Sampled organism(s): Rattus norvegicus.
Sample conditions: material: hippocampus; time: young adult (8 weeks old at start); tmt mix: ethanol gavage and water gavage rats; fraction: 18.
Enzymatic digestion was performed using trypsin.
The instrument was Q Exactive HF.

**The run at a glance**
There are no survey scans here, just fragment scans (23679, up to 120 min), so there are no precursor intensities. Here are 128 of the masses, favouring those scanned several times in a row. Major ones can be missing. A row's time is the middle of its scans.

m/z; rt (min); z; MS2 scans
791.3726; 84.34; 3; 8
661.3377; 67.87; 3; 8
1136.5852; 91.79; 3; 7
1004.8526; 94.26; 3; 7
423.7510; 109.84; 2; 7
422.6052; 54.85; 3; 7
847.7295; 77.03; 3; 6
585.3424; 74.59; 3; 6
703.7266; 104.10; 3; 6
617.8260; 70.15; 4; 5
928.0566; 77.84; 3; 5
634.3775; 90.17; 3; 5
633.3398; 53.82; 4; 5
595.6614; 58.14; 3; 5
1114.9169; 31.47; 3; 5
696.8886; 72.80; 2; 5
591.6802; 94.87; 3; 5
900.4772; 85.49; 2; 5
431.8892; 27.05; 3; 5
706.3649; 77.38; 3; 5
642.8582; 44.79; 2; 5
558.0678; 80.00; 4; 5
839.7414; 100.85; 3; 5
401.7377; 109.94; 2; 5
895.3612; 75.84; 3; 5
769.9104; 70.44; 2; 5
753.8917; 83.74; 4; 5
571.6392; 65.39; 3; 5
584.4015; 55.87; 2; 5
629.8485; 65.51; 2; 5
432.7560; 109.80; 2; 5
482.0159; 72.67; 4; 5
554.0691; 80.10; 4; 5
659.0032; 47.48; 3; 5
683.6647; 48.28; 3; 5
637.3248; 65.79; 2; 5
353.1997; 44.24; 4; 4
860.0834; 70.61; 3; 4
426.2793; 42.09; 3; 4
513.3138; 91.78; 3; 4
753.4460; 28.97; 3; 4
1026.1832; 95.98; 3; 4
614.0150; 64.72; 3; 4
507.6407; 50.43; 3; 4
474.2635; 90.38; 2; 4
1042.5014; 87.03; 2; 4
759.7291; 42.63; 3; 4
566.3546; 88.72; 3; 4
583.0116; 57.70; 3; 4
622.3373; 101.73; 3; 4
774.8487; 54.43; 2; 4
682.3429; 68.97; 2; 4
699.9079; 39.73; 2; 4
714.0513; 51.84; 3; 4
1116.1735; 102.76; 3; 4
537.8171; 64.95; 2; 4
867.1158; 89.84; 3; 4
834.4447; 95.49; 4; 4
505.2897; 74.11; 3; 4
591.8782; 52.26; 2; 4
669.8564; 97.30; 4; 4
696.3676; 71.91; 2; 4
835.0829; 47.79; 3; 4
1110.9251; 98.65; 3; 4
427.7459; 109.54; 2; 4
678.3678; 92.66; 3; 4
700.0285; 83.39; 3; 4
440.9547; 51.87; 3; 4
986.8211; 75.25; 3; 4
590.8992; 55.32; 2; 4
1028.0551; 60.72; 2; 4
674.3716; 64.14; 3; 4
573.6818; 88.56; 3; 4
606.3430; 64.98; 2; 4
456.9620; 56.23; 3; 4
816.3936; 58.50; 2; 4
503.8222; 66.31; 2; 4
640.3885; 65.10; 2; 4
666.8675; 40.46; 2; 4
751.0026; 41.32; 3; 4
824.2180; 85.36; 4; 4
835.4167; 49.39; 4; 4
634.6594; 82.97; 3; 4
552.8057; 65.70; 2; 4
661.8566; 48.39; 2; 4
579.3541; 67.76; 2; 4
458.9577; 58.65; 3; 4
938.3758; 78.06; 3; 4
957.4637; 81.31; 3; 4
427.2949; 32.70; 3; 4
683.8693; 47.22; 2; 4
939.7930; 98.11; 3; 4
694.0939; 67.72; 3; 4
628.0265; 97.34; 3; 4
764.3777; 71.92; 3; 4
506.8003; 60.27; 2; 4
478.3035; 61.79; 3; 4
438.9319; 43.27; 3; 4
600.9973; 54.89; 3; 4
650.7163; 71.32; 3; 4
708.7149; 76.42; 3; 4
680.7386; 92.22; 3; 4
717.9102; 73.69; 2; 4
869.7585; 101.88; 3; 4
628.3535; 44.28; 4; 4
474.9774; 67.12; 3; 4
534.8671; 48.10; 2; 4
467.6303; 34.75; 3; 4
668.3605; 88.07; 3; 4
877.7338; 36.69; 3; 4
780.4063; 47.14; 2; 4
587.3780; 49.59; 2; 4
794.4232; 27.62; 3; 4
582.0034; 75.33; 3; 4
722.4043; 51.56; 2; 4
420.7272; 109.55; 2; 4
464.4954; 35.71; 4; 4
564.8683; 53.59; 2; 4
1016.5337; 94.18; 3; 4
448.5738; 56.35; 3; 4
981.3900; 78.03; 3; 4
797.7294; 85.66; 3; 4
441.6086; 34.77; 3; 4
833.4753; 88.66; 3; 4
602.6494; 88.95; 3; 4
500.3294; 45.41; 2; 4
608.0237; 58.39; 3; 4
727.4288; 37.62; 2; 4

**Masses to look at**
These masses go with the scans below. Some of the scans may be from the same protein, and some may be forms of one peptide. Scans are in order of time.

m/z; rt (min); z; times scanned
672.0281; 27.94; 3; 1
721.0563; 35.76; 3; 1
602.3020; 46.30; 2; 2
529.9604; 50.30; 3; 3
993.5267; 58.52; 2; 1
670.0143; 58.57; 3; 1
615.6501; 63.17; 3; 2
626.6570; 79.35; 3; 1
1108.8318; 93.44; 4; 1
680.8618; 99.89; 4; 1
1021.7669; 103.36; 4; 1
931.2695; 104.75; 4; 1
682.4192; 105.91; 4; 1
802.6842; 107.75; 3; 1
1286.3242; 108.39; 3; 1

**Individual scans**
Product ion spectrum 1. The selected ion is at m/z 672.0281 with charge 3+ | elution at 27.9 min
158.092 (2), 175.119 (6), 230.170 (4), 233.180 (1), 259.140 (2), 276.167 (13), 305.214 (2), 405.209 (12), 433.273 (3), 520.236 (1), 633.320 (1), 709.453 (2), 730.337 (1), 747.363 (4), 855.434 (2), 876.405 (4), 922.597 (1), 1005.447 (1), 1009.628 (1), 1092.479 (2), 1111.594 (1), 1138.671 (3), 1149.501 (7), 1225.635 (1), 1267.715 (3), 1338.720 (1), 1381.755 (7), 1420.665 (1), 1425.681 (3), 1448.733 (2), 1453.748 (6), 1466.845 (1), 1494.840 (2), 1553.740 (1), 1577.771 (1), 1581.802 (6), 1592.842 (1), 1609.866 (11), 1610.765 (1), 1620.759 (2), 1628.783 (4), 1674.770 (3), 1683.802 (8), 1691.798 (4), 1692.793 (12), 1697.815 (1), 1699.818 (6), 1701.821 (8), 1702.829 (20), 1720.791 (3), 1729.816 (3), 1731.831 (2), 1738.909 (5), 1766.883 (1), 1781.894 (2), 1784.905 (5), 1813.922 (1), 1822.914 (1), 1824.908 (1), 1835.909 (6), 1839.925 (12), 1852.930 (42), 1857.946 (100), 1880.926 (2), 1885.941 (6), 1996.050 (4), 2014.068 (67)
Peaks accounted for:
y1	175.119
y2	276.167
y3	405.209
y4	520.236
y5	633.320
y6	747.363
y7	876.405
y8	1005.447
y9	1092.479
y10	1149.501
y11	1581.802
b1	433.273
b3	922.597
b4	1009.628
b5	1138.671
b6	1267.715
b7	1381.755
b8	1494.840
b9	1609.866
b10	1738.909
y1-NH3	158.092
y2-NH3	259.140
y6-NH3	730.337
b9-NH3	1592.842
b11-NH3	1822.914
a8	1466.845
precursor	2014.068
whole tag	305.214
Sequence: (tmtpro)-QK(tmtpro)GSEENLDETR [near certain, 99%]

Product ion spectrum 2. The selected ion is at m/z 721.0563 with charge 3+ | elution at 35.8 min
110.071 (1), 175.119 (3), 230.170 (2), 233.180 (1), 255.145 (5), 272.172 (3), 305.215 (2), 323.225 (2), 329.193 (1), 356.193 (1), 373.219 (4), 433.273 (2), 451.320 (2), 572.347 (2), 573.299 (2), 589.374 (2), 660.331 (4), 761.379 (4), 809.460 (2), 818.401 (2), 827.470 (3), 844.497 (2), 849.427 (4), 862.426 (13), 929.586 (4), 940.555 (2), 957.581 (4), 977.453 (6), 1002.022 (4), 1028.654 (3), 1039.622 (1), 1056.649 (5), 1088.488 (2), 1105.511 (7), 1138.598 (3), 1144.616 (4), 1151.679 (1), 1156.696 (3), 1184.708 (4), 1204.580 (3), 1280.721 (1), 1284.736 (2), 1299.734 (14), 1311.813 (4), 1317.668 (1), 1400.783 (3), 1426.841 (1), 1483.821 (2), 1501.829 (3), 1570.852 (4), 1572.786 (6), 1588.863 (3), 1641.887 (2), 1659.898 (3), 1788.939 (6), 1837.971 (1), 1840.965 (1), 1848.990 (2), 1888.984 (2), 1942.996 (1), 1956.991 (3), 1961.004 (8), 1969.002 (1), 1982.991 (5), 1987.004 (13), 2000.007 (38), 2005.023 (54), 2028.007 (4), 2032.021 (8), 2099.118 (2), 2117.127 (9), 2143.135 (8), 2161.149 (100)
Peaks accounted for:
y1	175.119
y2	272.172
y3	373.219
y5	573.299
y6	660.331
y7	761.379
y8	862.426
y9	977.453
y10	1105.511
y11	1204.580
y12	1317.668
y15	1572.786
b1	433.273
b2	589.374
b5	844.497
b6	957.581
b7	1056.649
b8	1184.708
b9	1299.734
b10	1400.783
b11	1501.829
b12	1588.863
b13	1659.898
b14	1788.939
y2-NH3	255.145
y3-NH3	356.193
y10-NH3	1088.488
b2-NH3	572.347
b5-NH3	827.470
b6-NH3	940.555
b7-NH3	1039.622
b11-H2O	1483.821
b12-H2O	1570.852
b13-H2O	1641.887
a6	929.586
a7	1028.654
precursor	2161.149
whole tag	305.215
Sequence: (tmtpro)-QRPASLVQDTTSAETPR [near certain, 99%]

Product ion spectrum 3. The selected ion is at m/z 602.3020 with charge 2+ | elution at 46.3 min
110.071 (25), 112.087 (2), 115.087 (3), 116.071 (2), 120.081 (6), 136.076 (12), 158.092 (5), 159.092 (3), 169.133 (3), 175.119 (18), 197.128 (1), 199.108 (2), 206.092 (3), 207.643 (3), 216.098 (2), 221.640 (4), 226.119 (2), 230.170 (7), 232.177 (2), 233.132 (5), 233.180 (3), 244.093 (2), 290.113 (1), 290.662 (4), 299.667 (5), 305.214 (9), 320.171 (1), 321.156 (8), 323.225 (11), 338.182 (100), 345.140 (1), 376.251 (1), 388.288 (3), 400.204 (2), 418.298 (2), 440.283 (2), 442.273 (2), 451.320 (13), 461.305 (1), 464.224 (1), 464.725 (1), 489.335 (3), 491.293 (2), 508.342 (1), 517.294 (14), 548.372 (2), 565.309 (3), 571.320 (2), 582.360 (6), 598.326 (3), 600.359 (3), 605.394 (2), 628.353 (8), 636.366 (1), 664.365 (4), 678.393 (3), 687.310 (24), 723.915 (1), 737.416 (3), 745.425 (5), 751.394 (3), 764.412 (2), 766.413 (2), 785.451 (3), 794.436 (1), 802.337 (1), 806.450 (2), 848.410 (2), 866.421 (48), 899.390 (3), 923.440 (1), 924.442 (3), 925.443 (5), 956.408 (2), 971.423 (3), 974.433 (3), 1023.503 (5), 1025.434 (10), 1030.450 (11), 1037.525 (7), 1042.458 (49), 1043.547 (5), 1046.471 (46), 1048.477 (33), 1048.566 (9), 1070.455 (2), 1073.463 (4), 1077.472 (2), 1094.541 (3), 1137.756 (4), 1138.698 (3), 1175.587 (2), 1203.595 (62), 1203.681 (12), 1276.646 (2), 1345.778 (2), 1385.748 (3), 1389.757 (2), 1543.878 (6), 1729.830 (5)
Peaks accounted for:
y1	175.119
y2	338.182
y5	687.310
y6	802.337
b2	517.294
b3	664.365
b4	751.394
b5	866.421
y1-NH3	158.092
y2-H2O	320.171
y2-NH3	321.156
b5-H2O	848.410
a3	636.366
precursor	1203.595
R-NH3 immonium	112.087
F immonium	120.081
Y immonium	136.076
whole tag	305.214
Sequence: (tmtpro)-PDFSDYR [near certain, 99%]

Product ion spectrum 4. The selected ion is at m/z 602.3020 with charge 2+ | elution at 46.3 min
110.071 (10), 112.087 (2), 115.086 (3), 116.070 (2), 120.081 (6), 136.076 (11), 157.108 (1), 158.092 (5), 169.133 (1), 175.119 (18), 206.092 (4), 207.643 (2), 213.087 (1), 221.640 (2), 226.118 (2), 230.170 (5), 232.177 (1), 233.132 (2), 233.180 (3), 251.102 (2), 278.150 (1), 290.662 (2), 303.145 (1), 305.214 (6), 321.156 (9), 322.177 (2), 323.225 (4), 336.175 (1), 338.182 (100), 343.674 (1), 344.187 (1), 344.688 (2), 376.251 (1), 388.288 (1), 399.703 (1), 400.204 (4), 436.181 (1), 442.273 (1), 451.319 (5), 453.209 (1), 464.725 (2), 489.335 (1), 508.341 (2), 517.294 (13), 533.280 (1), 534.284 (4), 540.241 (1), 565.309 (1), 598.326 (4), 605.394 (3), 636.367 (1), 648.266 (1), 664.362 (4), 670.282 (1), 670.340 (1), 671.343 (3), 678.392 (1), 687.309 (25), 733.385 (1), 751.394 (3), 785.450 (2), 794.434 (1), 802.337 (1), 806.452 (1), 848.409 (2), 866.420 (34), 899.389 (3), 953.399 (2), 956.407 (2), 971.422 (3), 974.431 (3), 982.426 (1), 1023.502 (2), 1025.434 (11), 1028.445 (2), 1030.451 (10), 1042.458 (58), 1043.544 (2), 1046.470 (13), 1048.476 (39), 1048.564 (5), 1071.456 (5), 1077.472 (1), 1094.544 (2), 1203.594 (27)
Same precursor as scan 3 and at about the same time. The peaks in common include scan 3's b2, b3, b4, b5, y1, y2, y5 and y6.
Peaks accounted for:
y1	175.119
y2	338.182
y3	453.209
y4	540.241
y5	687.309
y6	802.337
b2	517.294
b3	664.362
b4	751.394
b5	866.420
y1-H2O	157.108
y1-NH3	158.092
y2-NH3	321.156
y3-NH3	436.181
y5-NH3	670.282
b4-H2O	733.385
b5-H2O	848.409
a3	636.367
precursor	1203.594
R-NH3 immonium	112.087
F immonium	120.081
Y immonium	136.076
whole tag	305.214
Sequence: (tmtpro)-PDFSDYR [near certain, 99%]

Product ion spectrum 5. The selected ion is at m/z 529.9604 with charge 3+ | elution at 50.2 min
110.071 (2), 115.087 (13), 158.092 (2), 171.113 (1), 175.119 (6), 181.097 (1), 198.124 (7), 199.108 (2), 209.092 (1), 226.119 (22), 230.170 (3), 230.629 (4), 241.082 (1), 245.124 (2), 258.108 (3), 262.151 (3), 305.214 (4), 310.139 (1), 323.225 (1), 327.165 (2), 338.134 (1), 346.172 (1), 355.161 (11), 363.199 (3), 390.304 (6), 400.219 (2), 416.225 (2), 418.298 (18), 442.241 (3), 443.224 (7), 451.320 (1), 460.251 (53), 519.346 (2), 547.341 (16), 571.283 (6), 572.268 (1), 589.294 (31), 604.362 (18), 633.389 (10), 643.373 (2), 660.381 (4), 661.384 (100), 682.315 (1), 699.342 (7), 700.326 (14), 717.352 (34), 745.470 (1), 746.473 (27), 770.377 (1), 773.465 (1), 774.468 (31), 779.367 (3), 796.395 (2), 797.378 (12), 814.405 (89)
Peaks accounted for:
y1	175.119
y2	262.151
y3	363.199
y4	460.251
y4²⁺	230.629
y5	589.294
y6	717.352
y7	814.405
b1	418.298
b2	547.341
b3	604.362
b4	661.384
b5	774.468
y1-NH3	158.092
y2-NH3	245.124
y3-NH3	346.172
y4-H2O	442.241
y4-NH3	443.224
y5-H2O	571.283
y5-NH3	572.268
y6-H2O	699.342
y6-NH3	700.326
y7-H2O	796.395
y7-NH3	797.378
b4-H2O	643.373
a1	390.304
a2	519.346
a4	633.389
a5	746.473
int GL	171.113
int PT-H2O	181.097
int PQ-CO	198.124
int PT	199.108
int PQ	226.119
int QE	258.108
int PQE	355.161
whole tag	305.214
Sequence: (tmtpro)-LEGGLPQEPTSR [near certain, 99%]

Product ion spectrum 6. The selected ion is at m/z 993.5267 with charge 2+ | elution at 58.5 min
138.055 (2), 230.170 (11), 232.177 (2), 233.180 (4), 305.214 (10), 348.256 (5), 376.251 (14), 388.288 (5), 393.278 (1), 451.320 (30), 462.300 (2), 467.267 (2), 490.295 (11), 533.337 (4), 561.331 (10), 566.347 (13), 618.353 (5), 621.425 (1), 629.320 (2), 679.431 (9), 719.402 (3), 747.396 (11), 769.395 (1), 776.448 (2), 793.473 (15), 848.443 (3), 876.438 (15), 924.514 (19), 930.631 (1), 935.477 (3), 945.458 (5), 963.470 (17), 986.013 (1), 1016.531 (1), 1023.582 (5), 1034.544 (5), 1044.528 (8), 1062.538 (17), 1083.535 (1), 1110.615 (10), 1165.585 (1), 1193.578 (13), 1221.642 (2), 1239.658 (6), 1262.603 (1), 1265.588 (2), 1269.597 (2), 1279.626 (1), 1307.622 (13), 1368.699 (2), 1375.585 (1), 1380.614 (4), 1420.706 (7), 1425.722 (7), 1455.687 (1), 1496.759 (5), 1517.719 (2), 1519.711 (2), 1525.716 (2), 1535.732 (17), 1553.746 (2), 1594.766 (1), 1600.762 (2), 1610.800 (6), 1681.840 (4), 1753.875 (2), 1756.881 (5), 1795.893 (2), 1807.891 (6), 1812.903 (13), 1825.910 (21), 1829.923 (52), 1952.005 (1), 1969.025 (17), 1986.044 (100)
Peaks accounted for:
y1	451.320
y2	566.347
y3	679.431
y4	793.473
y5	924.514
y6	1023.582
y7	1110.615
y8	1239.658
y9	1368.699
y10	1425.722
y11	1496.759
y12	1610.800
b1	376.251
b2	490.295
b3	561.331
b4	618.353
b5	747.396
b6	876.438
b7	963.470
b8	1062.538
b9	1193.578
b10	1307.622
b11	1420.706
b12	1535.732
y4-NH3	776.448
y8-H2O	1221.642
b7-H2O	945.458
b8-H2O	1044.528
b12-H2O	1517.719
a1	348.256
a2	462.300
a3	533.337
a5	719.402
a6	848.443
a7	935.477
a8	1034.544
a9	1165.585
a10	1279.626
precursor	1986.044
whole tag	305.214
Sequence: (tmtpro)-ANAGEESVMNLDK(tmtpro) [near certain, 99%]

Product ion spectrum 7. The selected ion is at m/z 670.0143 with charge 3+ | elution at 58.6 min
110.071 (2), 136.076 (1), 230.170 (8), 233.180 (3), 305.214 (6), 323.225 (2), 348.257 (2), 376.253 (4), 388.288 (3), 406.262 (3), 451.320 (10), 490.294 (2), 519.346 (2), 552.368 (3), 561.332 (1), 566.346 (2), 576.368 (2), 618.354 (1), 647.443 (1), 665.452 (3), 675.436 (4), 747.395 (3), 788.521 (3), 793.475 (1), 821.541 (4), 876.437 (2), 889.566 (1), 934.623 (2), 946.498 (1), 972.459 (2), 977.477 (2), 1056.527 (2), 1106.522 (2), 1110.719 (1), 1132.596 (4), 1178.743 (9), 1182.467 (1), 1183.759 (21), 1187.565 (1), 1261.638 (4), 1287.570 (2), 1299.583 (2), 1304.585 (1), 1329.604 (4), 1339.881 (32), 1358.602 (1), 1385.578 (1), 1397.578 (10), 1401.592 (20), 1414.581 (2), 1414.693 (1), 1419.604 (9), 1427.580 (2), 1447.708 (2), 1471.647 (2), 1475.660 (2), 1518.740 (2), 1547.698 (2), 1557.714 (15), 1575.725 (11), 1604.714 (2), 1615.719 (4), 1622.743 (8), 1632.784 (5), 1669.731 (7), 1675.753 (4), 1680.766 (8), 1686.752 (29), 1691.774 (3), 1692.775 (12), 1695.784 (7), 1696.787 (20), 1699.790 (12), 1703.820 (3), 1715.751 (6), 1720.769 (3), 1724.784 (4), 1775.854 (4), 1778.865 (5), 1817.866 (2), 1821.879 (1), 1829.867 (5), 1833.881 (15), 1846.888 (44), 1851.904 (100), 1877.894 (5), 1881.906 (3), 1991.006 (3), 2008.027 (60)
Peaks accounted for: -
Sequence: unidentified

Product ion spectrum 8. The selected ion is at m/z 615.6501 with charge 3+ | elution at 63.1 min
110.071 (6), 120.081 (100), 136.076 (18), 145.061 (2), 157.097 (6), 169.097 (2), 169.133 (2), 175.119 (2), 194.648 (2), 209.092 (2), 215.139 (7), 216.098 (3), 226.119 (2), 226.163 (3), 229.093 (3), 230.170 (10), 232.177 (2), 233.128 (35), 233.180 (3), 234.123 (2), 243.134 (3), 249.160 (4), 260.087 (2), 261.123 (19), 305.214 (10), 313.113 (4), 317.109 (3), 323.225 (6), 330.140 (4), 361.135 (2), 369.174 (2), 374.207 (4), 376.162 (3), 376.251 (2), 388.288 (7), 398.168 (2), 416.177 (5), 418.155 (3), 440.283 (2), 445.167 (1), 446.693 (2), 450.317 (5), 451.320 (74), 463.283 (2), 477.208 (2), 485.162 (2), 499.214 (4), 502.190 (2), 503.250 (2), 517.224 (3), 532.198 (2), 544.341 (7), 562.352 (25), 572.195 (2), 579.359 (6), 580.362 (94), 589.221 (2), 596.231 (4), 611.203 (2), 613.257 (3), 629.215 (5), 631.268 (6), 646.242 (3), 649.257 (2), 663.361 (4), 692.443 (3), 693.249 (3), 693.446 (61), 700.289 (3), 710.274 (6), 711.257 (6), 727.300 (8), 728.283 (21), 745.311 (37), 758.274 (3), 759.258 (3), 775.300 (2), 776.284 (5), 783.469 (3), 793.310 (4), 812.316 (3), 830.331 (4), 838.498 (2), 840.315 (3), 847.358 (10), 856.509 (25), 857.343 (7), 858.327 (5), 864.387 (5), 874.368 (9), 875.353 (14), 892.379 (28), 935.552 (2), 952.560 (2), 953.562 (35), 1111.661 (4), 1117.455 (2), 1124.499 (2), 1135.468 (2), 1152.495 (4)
Peaks accounted for:
y1	451.320
y1²⁺	226.163
y2	580.362
y3	693.446
y4	856.509
y5	953.562
b2	157.097
b5	416.177
b6	517.224
b7	631.268
b8	745.311
b9	892.379
b11	1152.495
y2-H2O	562.352
y4-H2O	838.498
y5-H2O	935.552
b3-H2O	226.119
b5-H2O	398.168
b6-H2O	499.214
b7-H2O	613.257
b8-H2O	727.300
b8-NH3	728.283
b9-H2O	874.368
b9-NH3	875.353
b11-NH3	1135.468
a9	864.387
a11	1124.499
int GS	145.061
int LE-CO	215.139
int TN	216.098
int NN	229.093
int PY-CO	233.128
int LE	243.134
int SGD	260.087
int PY	261.123
int GSGD	317.109
int TNN	330.140
int SGDT	361.135
int PYL	374.207
int NNF	376.162
int DTNN	445.167
int TNNF	477.208
int PYLE	503.250
F immonium	120.081
Y immonium	136.076
whole tag	305.214
Sequence: VGSGDTNNFPYLEK(tmtpro) [near certain, 99%]

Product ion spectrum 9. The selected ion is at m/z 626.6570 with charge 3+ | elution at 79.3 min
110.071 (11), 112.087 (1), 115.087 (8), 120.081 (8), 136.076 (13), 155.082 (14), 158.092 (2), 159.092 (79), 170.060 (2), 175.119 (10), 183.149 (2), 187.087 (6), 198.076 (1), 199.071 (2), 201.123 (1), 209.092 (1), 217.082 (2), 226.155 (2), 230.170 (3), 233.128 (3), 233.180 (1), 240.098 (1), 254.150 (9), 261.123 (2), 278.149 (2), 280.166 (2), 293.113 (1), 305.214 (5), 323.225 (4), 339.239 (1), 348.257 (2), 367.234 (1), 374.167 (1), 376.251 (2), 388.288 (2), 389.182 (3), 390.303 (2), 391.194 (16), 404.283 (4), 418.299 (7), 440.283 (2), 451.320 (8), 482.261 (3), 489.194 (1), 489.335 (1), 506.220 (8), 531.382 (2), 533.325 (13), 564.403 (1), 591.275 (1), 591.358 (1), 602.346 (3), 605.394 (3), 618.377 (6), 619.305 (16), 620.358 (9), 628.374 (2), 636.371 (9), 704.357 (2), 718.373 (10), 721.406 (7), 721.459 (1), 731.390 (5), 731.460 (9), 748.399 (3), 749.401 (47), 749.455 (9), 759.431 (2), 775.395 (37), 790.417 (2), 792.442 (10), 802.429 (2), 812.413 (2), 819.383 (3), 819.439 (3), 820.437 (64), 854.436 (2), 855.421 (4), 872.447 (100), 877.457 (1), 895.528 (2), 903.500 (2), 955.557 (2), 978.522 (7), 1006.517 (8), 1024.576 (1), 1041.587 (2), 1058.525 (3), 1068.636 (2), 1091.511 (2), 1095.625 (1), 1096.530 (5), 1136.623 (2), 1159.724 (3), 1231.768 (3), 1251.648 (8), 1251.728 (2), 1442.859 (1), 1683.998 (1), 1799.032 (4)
Peaks accounted for:
y1	175.119
y3	391.194
y4	506.220
y5	619.305
y6	718.373
y7	775.395
y8	872.447
y9	1058.525
b1	418.299
b2	533.325
b3	620.358
b4	749.401
b5	820.437
b6	1006.517
y1-NH3	158.092
y3-NH3	374.167
y4-NH3	489.194
y8-H2O	854.436
y8-NH3	855.421
b3-H2O	602.346
b4-H2O	731.390
b5-H2O	802.429
a1	390.303
a4	721.406
a5	792.442
a6	978.522
int PG	155.082
int SE-H2O	199.071
int SE	217.082
int PGV	254.150
int PGVL	367.234
int PGVLD	482.261
R-NH3 immonium	112.087
W immonium	159.092
whole tag	305.214
Sequence: (tmtpro)-LDSEAWPGVLDSER [near certain, 99%]

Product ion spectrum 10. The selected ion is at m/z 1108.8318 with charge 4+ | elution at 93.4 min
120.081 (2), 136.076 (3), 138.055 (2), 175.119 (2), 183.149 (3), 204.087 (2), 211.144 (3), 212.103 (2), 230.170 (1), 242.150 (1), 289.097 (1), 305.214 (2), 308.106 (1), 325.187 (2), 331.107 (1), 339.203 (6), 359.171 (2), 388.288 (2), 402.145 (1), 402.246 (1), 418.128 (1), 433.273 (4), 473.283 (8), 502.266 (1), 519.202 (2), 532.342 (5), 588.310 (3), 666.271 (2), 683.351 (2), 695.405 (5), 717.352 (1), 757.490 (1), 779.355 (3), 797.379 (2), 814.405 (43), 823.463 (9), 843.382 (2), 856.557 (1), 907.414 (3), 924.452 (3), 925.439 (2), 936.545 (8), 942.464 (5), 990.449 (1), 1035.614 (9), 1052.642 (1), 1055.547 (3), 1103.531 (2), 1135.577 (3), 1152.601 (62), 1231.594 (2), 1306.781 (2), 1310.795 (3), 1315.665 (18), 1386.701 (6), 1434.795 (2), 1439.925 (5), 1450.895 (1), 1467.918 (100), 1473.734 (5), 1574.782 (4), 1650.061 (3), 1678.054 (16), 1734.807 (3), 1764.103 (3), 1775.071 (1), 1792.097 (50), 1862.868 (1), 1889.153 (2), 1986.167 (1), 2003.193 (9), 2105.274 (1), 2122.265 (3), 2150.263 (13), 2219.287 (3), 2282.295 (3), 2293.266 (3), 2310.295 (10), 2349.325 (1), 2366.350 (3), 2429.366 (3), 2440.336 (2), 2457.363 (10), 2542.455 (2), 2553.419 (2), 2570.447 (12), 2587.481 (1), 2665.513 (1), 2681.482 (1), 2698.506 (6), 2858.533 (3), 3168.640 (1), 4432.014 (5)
Peaks accounted for:
y1	175.119
y3	402.246
y4	473.283
y5	588.310
y6	717.352
y7	814.405
y8	942.464
y9	1055.547
y10	1152.601
y11	1315.665
y12	1386.701
y13	1473.734
y14	1574.782
y15	1734.807
y16	1862.868
b1	433.273
b2	532.342
b3	695.405
b4	823.463
b5	936.545
b6	1035.614
b7	1467.918
b9	1678.054
b10	1792.097
b11	1889.153
b12	2003.193
b13	2150.263
b14	2310.295
b15	2457.363
b16	2570.447
b17	2698.506
b18	2858.533
y7-NH3	797.379
y8-H2O	924.452
y8-NH3	925.439
y10-NH3	1135.577
b7-NH3	1450.895
b10-NH3	1775.071
b12-NH3	1986.167
b14-NH3	2293.266
b15-NH3	2440.336
b16-NH3	2553.419
b17-NH3	2681.482
a7	1439.925
a9	1650.061
a10	1764.103
a13	2122.265
a14	2282.295
a15	2429.366
a16	2542.455
int PL-CO	183.149
int PL	211.144
int NP	212.103
int QI	242.150
int QC(cam)	289.097
int FC(cam)	308.106
int PLN	325.187
int PLQ	339.203
int PNF	359.171
int YPLQ	502.266
int PNFC(cam)	519.202
int PNFC(cam)F	666.271
int PLNPNF	683.351
int K(tmtpro)PLN	757.490
int PNFC(cam)FL	779.355
F immonium	120.081
Y immonium	136.076
whole tag	305.214
Sequence: (tmtpro)-QVYQIVK(tmtpro)PLNPNFC(cam)FLQC(cam)TSAYPLQPEDANLR [near certain, 99%]

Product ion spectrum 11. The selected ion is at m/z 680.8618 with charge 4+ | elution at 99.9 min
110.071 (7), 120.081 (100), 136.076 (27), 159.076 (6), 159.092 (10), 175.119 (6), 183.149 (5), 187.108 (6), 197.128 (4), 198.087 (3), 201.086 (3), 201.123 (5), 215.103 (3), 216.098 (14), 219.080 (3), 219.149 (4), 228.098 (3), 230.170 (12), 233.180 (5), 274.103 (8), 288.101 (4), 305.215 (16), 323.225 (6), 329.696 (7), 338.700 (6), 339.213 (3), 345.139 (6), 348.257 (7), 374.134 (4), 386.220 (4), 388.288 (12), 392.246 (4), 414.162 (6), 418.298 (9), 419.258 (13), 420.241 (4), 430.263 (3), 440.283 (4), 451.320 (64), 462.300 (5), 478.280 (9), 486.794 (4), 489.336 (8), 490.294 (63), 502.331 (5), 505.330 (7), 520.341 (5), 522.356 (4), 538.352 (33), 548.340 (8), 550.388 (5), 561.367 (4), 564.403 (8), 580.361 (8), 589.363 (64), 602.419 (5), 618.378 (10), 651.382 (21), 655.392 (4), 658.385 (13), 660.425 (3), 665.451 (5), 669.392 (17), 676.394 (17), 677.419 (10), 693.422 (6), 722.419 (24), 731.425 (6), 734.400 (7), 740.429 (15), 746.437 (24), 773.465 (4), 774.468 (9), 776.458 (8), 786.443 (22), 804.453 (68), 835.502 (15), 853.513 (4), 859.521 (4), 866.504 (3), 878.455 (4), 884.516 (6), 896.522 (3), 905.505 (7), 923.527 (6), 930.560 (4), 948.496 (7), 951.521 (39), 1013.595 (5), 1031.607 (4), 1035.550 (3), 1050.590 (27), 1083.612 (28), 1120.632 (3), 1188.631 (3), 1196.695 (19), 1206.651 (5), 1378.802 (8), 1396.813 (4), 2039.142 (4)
Peaks accounted for: -
Sequence: none found

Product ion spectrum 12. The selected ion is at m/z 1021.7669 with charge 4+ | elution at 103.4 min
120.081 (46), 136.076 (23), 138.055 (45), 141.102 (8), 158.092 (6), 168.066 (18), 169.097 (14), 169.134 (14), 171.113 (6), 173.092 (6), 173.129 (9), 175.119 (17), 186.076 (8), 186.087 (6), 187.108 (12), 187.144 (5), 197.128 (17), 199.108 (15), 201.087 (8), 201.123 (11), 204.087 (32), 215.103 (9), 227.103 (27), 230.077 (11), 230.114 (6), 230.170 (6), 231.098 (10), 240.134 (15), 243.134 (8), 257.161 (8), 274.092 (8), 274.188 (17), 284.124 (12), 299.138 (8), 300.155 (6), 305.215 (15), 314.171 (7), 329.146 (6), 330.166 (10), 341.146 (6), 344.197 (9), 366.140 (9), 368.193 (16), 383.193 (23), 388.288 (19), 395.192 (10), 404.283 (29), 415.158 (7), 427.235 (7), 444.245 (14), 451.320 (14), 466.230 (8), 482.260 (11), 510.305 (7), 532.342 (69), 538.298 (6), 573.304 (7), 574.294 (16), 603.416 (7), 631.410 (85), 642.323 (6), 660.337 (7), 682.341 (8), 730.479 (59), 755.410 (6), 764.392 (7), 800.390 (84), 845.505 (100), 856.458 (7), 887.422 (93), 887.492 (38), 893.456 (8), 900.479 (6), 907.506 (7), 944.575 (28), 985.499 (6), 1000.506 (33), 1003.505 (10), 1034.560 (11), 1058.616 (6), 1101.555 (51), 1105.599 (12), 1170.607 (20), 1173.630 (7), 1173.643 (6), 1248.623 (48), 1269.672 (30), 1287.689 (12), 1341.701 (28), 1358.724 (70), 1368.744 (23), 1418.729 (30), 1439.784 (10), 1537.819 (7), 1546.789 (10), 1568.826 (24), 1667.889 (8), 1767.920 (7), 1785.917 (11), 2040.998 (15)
Peaks accounted for: -
Sequence: none found

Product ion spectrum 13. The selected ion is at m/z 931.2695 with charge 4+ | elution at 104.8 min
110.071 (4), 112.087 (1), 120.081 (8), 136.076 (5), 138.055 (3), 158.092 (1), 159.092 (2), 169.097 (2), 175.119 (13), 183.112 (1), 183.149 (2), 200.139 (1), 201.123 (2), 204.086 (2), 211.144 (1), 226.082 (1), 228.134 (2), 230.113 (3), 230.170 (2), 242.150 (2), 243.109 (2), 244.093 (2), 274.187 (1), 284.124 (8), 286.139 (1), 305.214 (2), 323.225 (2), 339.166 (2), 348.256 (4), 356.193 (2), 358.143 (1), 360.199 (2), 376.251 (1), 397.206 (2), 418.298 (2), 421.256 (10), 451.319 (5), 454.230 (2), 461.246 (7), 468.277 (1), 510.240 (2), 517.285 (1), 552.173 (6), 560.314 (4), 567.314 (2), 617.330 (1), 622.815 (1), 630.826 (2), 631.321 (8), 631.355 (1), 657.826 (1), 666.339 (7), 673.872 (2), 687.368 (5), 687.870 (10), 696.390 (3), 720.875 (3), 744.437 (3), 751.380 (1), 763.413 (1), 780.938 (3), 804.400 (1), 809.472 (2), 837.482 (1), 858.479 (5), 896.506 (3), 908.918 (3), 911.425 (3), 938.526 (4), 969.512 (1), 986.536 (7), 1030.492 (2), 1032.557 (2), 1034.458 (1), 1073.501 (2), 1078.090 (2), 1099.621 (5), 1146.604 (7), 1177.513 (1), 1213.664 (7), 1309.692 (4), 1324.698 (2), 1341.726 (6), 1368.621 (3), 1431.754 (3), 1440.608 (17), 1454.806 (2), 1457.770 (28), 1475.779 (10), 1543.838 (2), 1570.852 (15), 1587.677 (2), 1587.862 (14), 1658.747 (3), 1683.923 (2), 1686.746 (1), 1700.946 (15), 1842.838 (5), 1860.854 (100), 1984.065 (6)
Peaks accounted for:
y1	175.119
y3	360.199
y4	461.246
y5	560.314
y6	631.355
y7	744.437
y8	858.479
y9	986.536
y10	1099.621
y11	1213.664
y12	1341.726
y13	1454.806
b1	468.277
b3	696.390
b4	809.472
b5	896.506
b6²⁺	517.285
b9²⁺	687.870
b10	1475.779
b17²⁺	1078.090
y1-NH3	158.092
y9-NH3	969.512
y12-NH3	1324.698
b8-NH3²⁺	622.815
b10-H2O	1457.770
b11-H2O	1570.852
b12-H2O	1683.923
int PAD	284.124
int DIG	286.139
int LQN	356.193
int LPAD	397.206
int PADIG	454.230
int PADIGL	567.314
H immonium	110.071
R-NH3 immonium	112.087
Y immonium	136.076
whole tag	305.214
Sequence: (tmtpro)-YLDLSHNNLTLLPADIGLLQNLQNLAVTANR [near certain, 99%]

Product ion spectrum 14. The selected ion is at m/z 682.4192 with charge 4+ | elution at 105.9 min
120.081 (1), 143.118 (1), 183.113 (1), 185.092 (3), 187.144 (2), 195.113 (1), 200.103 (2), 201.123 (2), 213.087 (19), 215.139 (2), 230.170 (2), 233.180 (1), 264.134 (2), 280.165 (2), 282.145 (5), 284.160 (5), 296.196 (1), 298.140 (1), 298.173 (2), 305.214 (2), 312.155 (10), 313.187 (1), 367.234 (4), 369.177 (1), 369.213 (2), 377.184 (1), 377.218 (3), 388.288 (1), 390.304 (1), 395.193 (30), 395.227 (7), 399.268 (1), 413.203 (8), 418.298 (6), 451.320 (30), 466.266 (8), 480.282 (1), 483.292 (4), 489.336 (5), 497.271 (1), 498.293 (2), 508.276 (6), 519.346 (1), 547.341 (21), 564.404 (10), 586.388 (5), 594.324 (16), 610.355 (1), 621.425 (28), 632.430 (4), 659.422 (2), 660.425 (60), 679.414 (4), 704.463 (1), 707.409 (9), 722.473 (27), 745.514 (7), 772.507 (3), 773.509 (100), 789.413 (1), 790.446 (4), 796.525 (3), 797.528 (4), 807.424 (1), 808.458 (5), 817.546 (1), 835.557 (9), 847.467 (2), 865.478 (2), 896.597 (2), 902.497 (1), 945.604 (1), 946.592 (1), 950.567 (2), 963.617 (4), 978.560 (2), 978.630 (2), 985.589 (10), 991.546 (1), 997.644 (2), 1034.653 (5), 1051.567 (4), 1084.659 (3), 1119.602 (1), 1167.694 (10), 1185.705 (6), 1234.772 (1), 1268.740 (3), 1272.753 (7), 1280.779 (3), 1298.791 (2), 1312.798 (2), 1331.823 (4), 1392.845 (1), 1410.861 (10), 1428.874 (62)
Peaks accounted for:
y1	451.320
y2	564.404
y3	621.425
y4	722.473
y5	835.557
y6	963.617
y7	1034.653
y9	1234.772
y10	1331.823
y11	1428.874
b1	418.298
b2	547.341
b3	660.425
b4	773.509
b6	985.589
b7	1084.659
b8	1185.705
b9	1298.791
y4-H2O	704.463
y5-H2O	817.546
y6-H2O	945.604
y6-NH3	946.592
y11-H2O	1410.861
b8-H2O	1167.694
b9-H2O	1280.779
a1	390.304
a2	519.346
a3	632.430
a4	745.514
int VT-H2O	183.113
int PS	185.092
int TI-CO	187.144
int PP	195.113
int AQ	200.103
int VT	201.123
int PD	213.087
int TI	215.139
int PPS-H2O	264.134
int PPS	282.145
int PDV	312.155
int IAQ	313.187
int PSIA	369.213
int IPPS	395.227
int PDVT	413.203
int PPSIA	466.266
int PSIAQ	497.271
int PPSIAQ	594.324
int PSIAQL	610.355
whole tag	305.214
Sequence: (tmtpro)-LELIPDVTIPPSIAQLTGLK(tmtpro) [near certain, 99%]

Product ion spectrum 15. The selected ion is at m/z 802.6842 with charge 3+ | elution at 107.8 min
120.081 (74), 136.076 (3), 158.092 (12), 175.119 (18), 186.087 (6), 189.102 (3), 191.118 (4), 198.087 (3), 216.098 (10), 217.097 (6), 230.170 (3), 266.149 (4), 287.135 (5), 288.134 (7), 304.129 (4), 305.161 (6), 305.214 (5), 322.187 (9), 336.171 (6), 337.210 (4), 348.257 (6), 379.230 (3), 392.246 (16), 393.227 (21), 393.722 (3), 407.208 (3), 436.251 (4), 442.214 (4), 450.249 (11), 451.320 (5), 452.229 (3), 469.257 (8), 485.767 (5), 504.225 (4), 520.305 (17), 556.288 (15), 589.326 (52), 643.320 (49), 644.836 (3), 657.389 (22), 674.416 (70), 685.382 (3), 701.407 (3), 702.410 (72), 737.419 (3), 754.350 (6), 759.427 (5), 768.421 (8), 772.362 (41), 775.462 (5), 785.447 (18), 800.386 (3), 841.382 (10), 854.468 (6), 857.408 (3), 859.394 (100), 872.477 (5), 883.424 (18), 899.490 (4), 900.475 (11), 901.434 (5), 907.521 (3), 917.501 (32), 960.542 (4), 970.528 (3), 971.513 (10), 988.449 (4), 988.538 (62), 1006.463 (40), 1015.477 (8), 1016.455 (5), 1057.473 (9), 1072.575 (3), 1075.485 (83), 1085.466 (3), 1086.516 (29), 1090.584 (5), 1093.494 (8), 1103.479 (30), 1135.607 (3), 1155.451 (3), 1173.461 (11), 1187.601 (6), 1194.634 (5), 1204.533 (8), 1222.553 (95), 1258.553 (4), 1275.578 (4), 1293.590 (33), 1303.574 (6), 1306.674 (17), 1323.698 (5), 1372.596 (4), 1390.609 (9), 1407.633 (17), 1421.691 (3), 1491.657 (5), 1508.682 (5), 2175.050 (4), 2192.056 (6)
Peaks accounted for: -
Sequence: no reliable match

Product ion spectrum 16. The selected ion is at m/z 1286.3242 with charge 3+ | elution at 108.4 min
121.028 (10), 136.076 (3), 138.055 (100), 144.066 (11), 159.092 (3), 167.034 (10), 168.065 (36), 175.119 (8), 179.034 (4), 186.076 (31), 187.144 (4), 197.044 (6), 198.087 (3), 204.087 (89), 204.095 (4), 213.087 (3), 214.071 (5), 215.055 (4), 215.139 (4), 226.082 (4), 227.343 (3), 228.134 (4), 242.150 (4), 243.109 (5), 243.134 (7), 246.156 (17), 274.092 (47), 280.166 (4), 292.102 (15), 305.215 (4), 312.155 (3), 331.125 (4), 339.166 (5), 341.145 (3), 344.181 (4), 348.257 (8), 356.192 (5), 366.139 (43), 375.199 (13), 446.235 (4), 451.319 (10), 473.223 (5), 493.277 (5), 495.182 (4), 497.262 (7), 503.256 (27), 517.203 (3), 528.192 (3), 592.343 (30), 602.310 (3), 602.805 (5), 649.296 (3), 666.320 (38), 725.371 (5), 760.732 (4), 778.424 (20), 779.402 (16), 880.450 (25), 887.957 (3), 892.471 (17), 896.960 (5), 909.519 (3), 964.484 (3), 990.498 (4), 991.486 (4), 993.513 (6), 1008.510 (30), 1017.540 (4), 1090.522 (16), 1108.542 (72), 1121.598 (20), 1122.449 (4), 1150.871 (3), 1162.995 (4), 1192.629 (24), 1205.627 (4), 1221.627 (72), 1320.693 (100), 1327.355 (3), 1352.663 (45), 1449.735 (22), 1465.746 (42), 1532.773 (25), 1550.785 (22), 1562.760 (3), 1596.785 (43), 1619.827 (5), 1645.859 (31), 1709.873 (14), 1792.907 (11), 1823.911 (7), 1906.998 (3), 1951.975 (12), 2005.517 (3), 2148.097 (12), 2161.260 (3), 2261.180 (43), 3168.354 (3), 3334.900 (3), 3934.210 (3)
Peaks accounted for:
y1	175.119
y2	246.156
y3	375.199
y4	446.235
y5	503.256
y6	666.320
y7	779.402
y8	880.450
y9	1008.510
y10	1121.598
y11	1192.629
y12	1352.663
y13	1465.746
y14	1596.785
y15	1709.873
y16	1823.911
y17	1951.975
b2	493.277
b3	592.343
b4	778.424
b5	892.471
b6	993.513
b7	1108.542
b8	1221.627
b9	1320.693
b10	1449.735
b11	1550.785
b13	1792.907
b16	2148.097
b17	2261.180
y6-NH3	649.296
y9-H2O	990.498
y9-NH3	991.486
b7-H2O	1090.522
b11-H2O	1532.773
b12-H2O	1645.859
int TL-CO	187.144
int TL	215.139
int NL	228.134
int LQ	242.150
int QN	243.109
int LE	243.134
int NTD	331.125
int ETL	344.181
int LQN	356.192
int ETLE	473.223
int WNTD	517.203
Y immonium	136.076
W immonium	159.092
whole tag	305.215
Sequence: (tmtpro)-GMVWNTDLVETLELQNLMLC(cam)ALQTIYGAEAR [near certain, 99%]

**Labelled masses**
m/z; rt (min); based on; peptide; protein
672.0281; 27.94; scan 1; (tmtpro)-QK(tmtpro)GSEENLDETR; Add1
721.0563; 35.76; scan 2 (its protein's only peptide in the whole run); (tmtpro)-QRPASLVQDTTSAETPR; Hmox1 (rests on one peptide)
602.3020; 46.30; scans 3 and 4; (tmtpro)-PDFSDYR; Uqcrfs1
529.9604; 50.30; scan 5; (tmtpro)-LEGGLPQEPTSR; Add1
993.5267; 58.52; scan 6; (tmtpro)-ANAGEESVMNLDK(tmtpro); Sdha
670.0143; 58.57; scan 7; unknown; -
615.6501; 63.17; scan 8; VGSGDTNNFPYLEK(tmtpro); Nans
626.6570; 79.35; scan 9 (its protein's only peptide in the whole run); (tmtpro)-LDSEAWPGVLDSER; Wwc1 (rests on one peptide)
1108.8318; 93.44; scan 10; (tmtpro)-QVYQIVK(tmtpro)PLNPNFC(cam)FLQC(cam)TSAYPLQPEDANLR; Nans
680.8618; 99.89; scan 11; unknown; -
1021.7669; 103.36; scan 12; unknown; -
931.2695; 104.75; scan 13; (tmtpro)-YLDLSHNNLTLLPADIGLLQNLQNLAVTANR; Lrrc8a
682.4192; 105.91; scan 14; (tmtpro)-LELIPDVTIPPSIAQLTGLK(tmtpro); Lrrc8a
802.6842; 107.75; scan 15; unknown; -
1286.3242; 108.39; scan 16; (tmtpro)-GMVWNTDLVETLELQNLMLC(cam)ALQTIYGAEAR; Sdha

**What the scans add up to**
- Scans 1 and 5: 2 peptides of Alpha-adducin (Add1, Q63028). These scans cover residues 583-594 and 618-629 of its 735 residues.
- Scans 6 and 16: 2 peptides of Succinate dehydrogenase [ubiquinone] flavoprotein subunit, mitochondrial (Sdha, Q920L2). These scans cover residues 478-490 and 547-577 of its 656 residues.
- Scans 8 and 10: 2 peptides of N-acetylneuraminate-9-phosphate synthase (Nans, A0A8I6GKW3). These scans cover residues 132-145 and 167-198 of its 363 residues.
- Scans 13 and 14: 2 peptides of Volume-regulated anion channel subunit LRRC8A (Lrrc8a, Q4V8I7). These scans cover residues 453-472 and 689-719 of its 810 residues.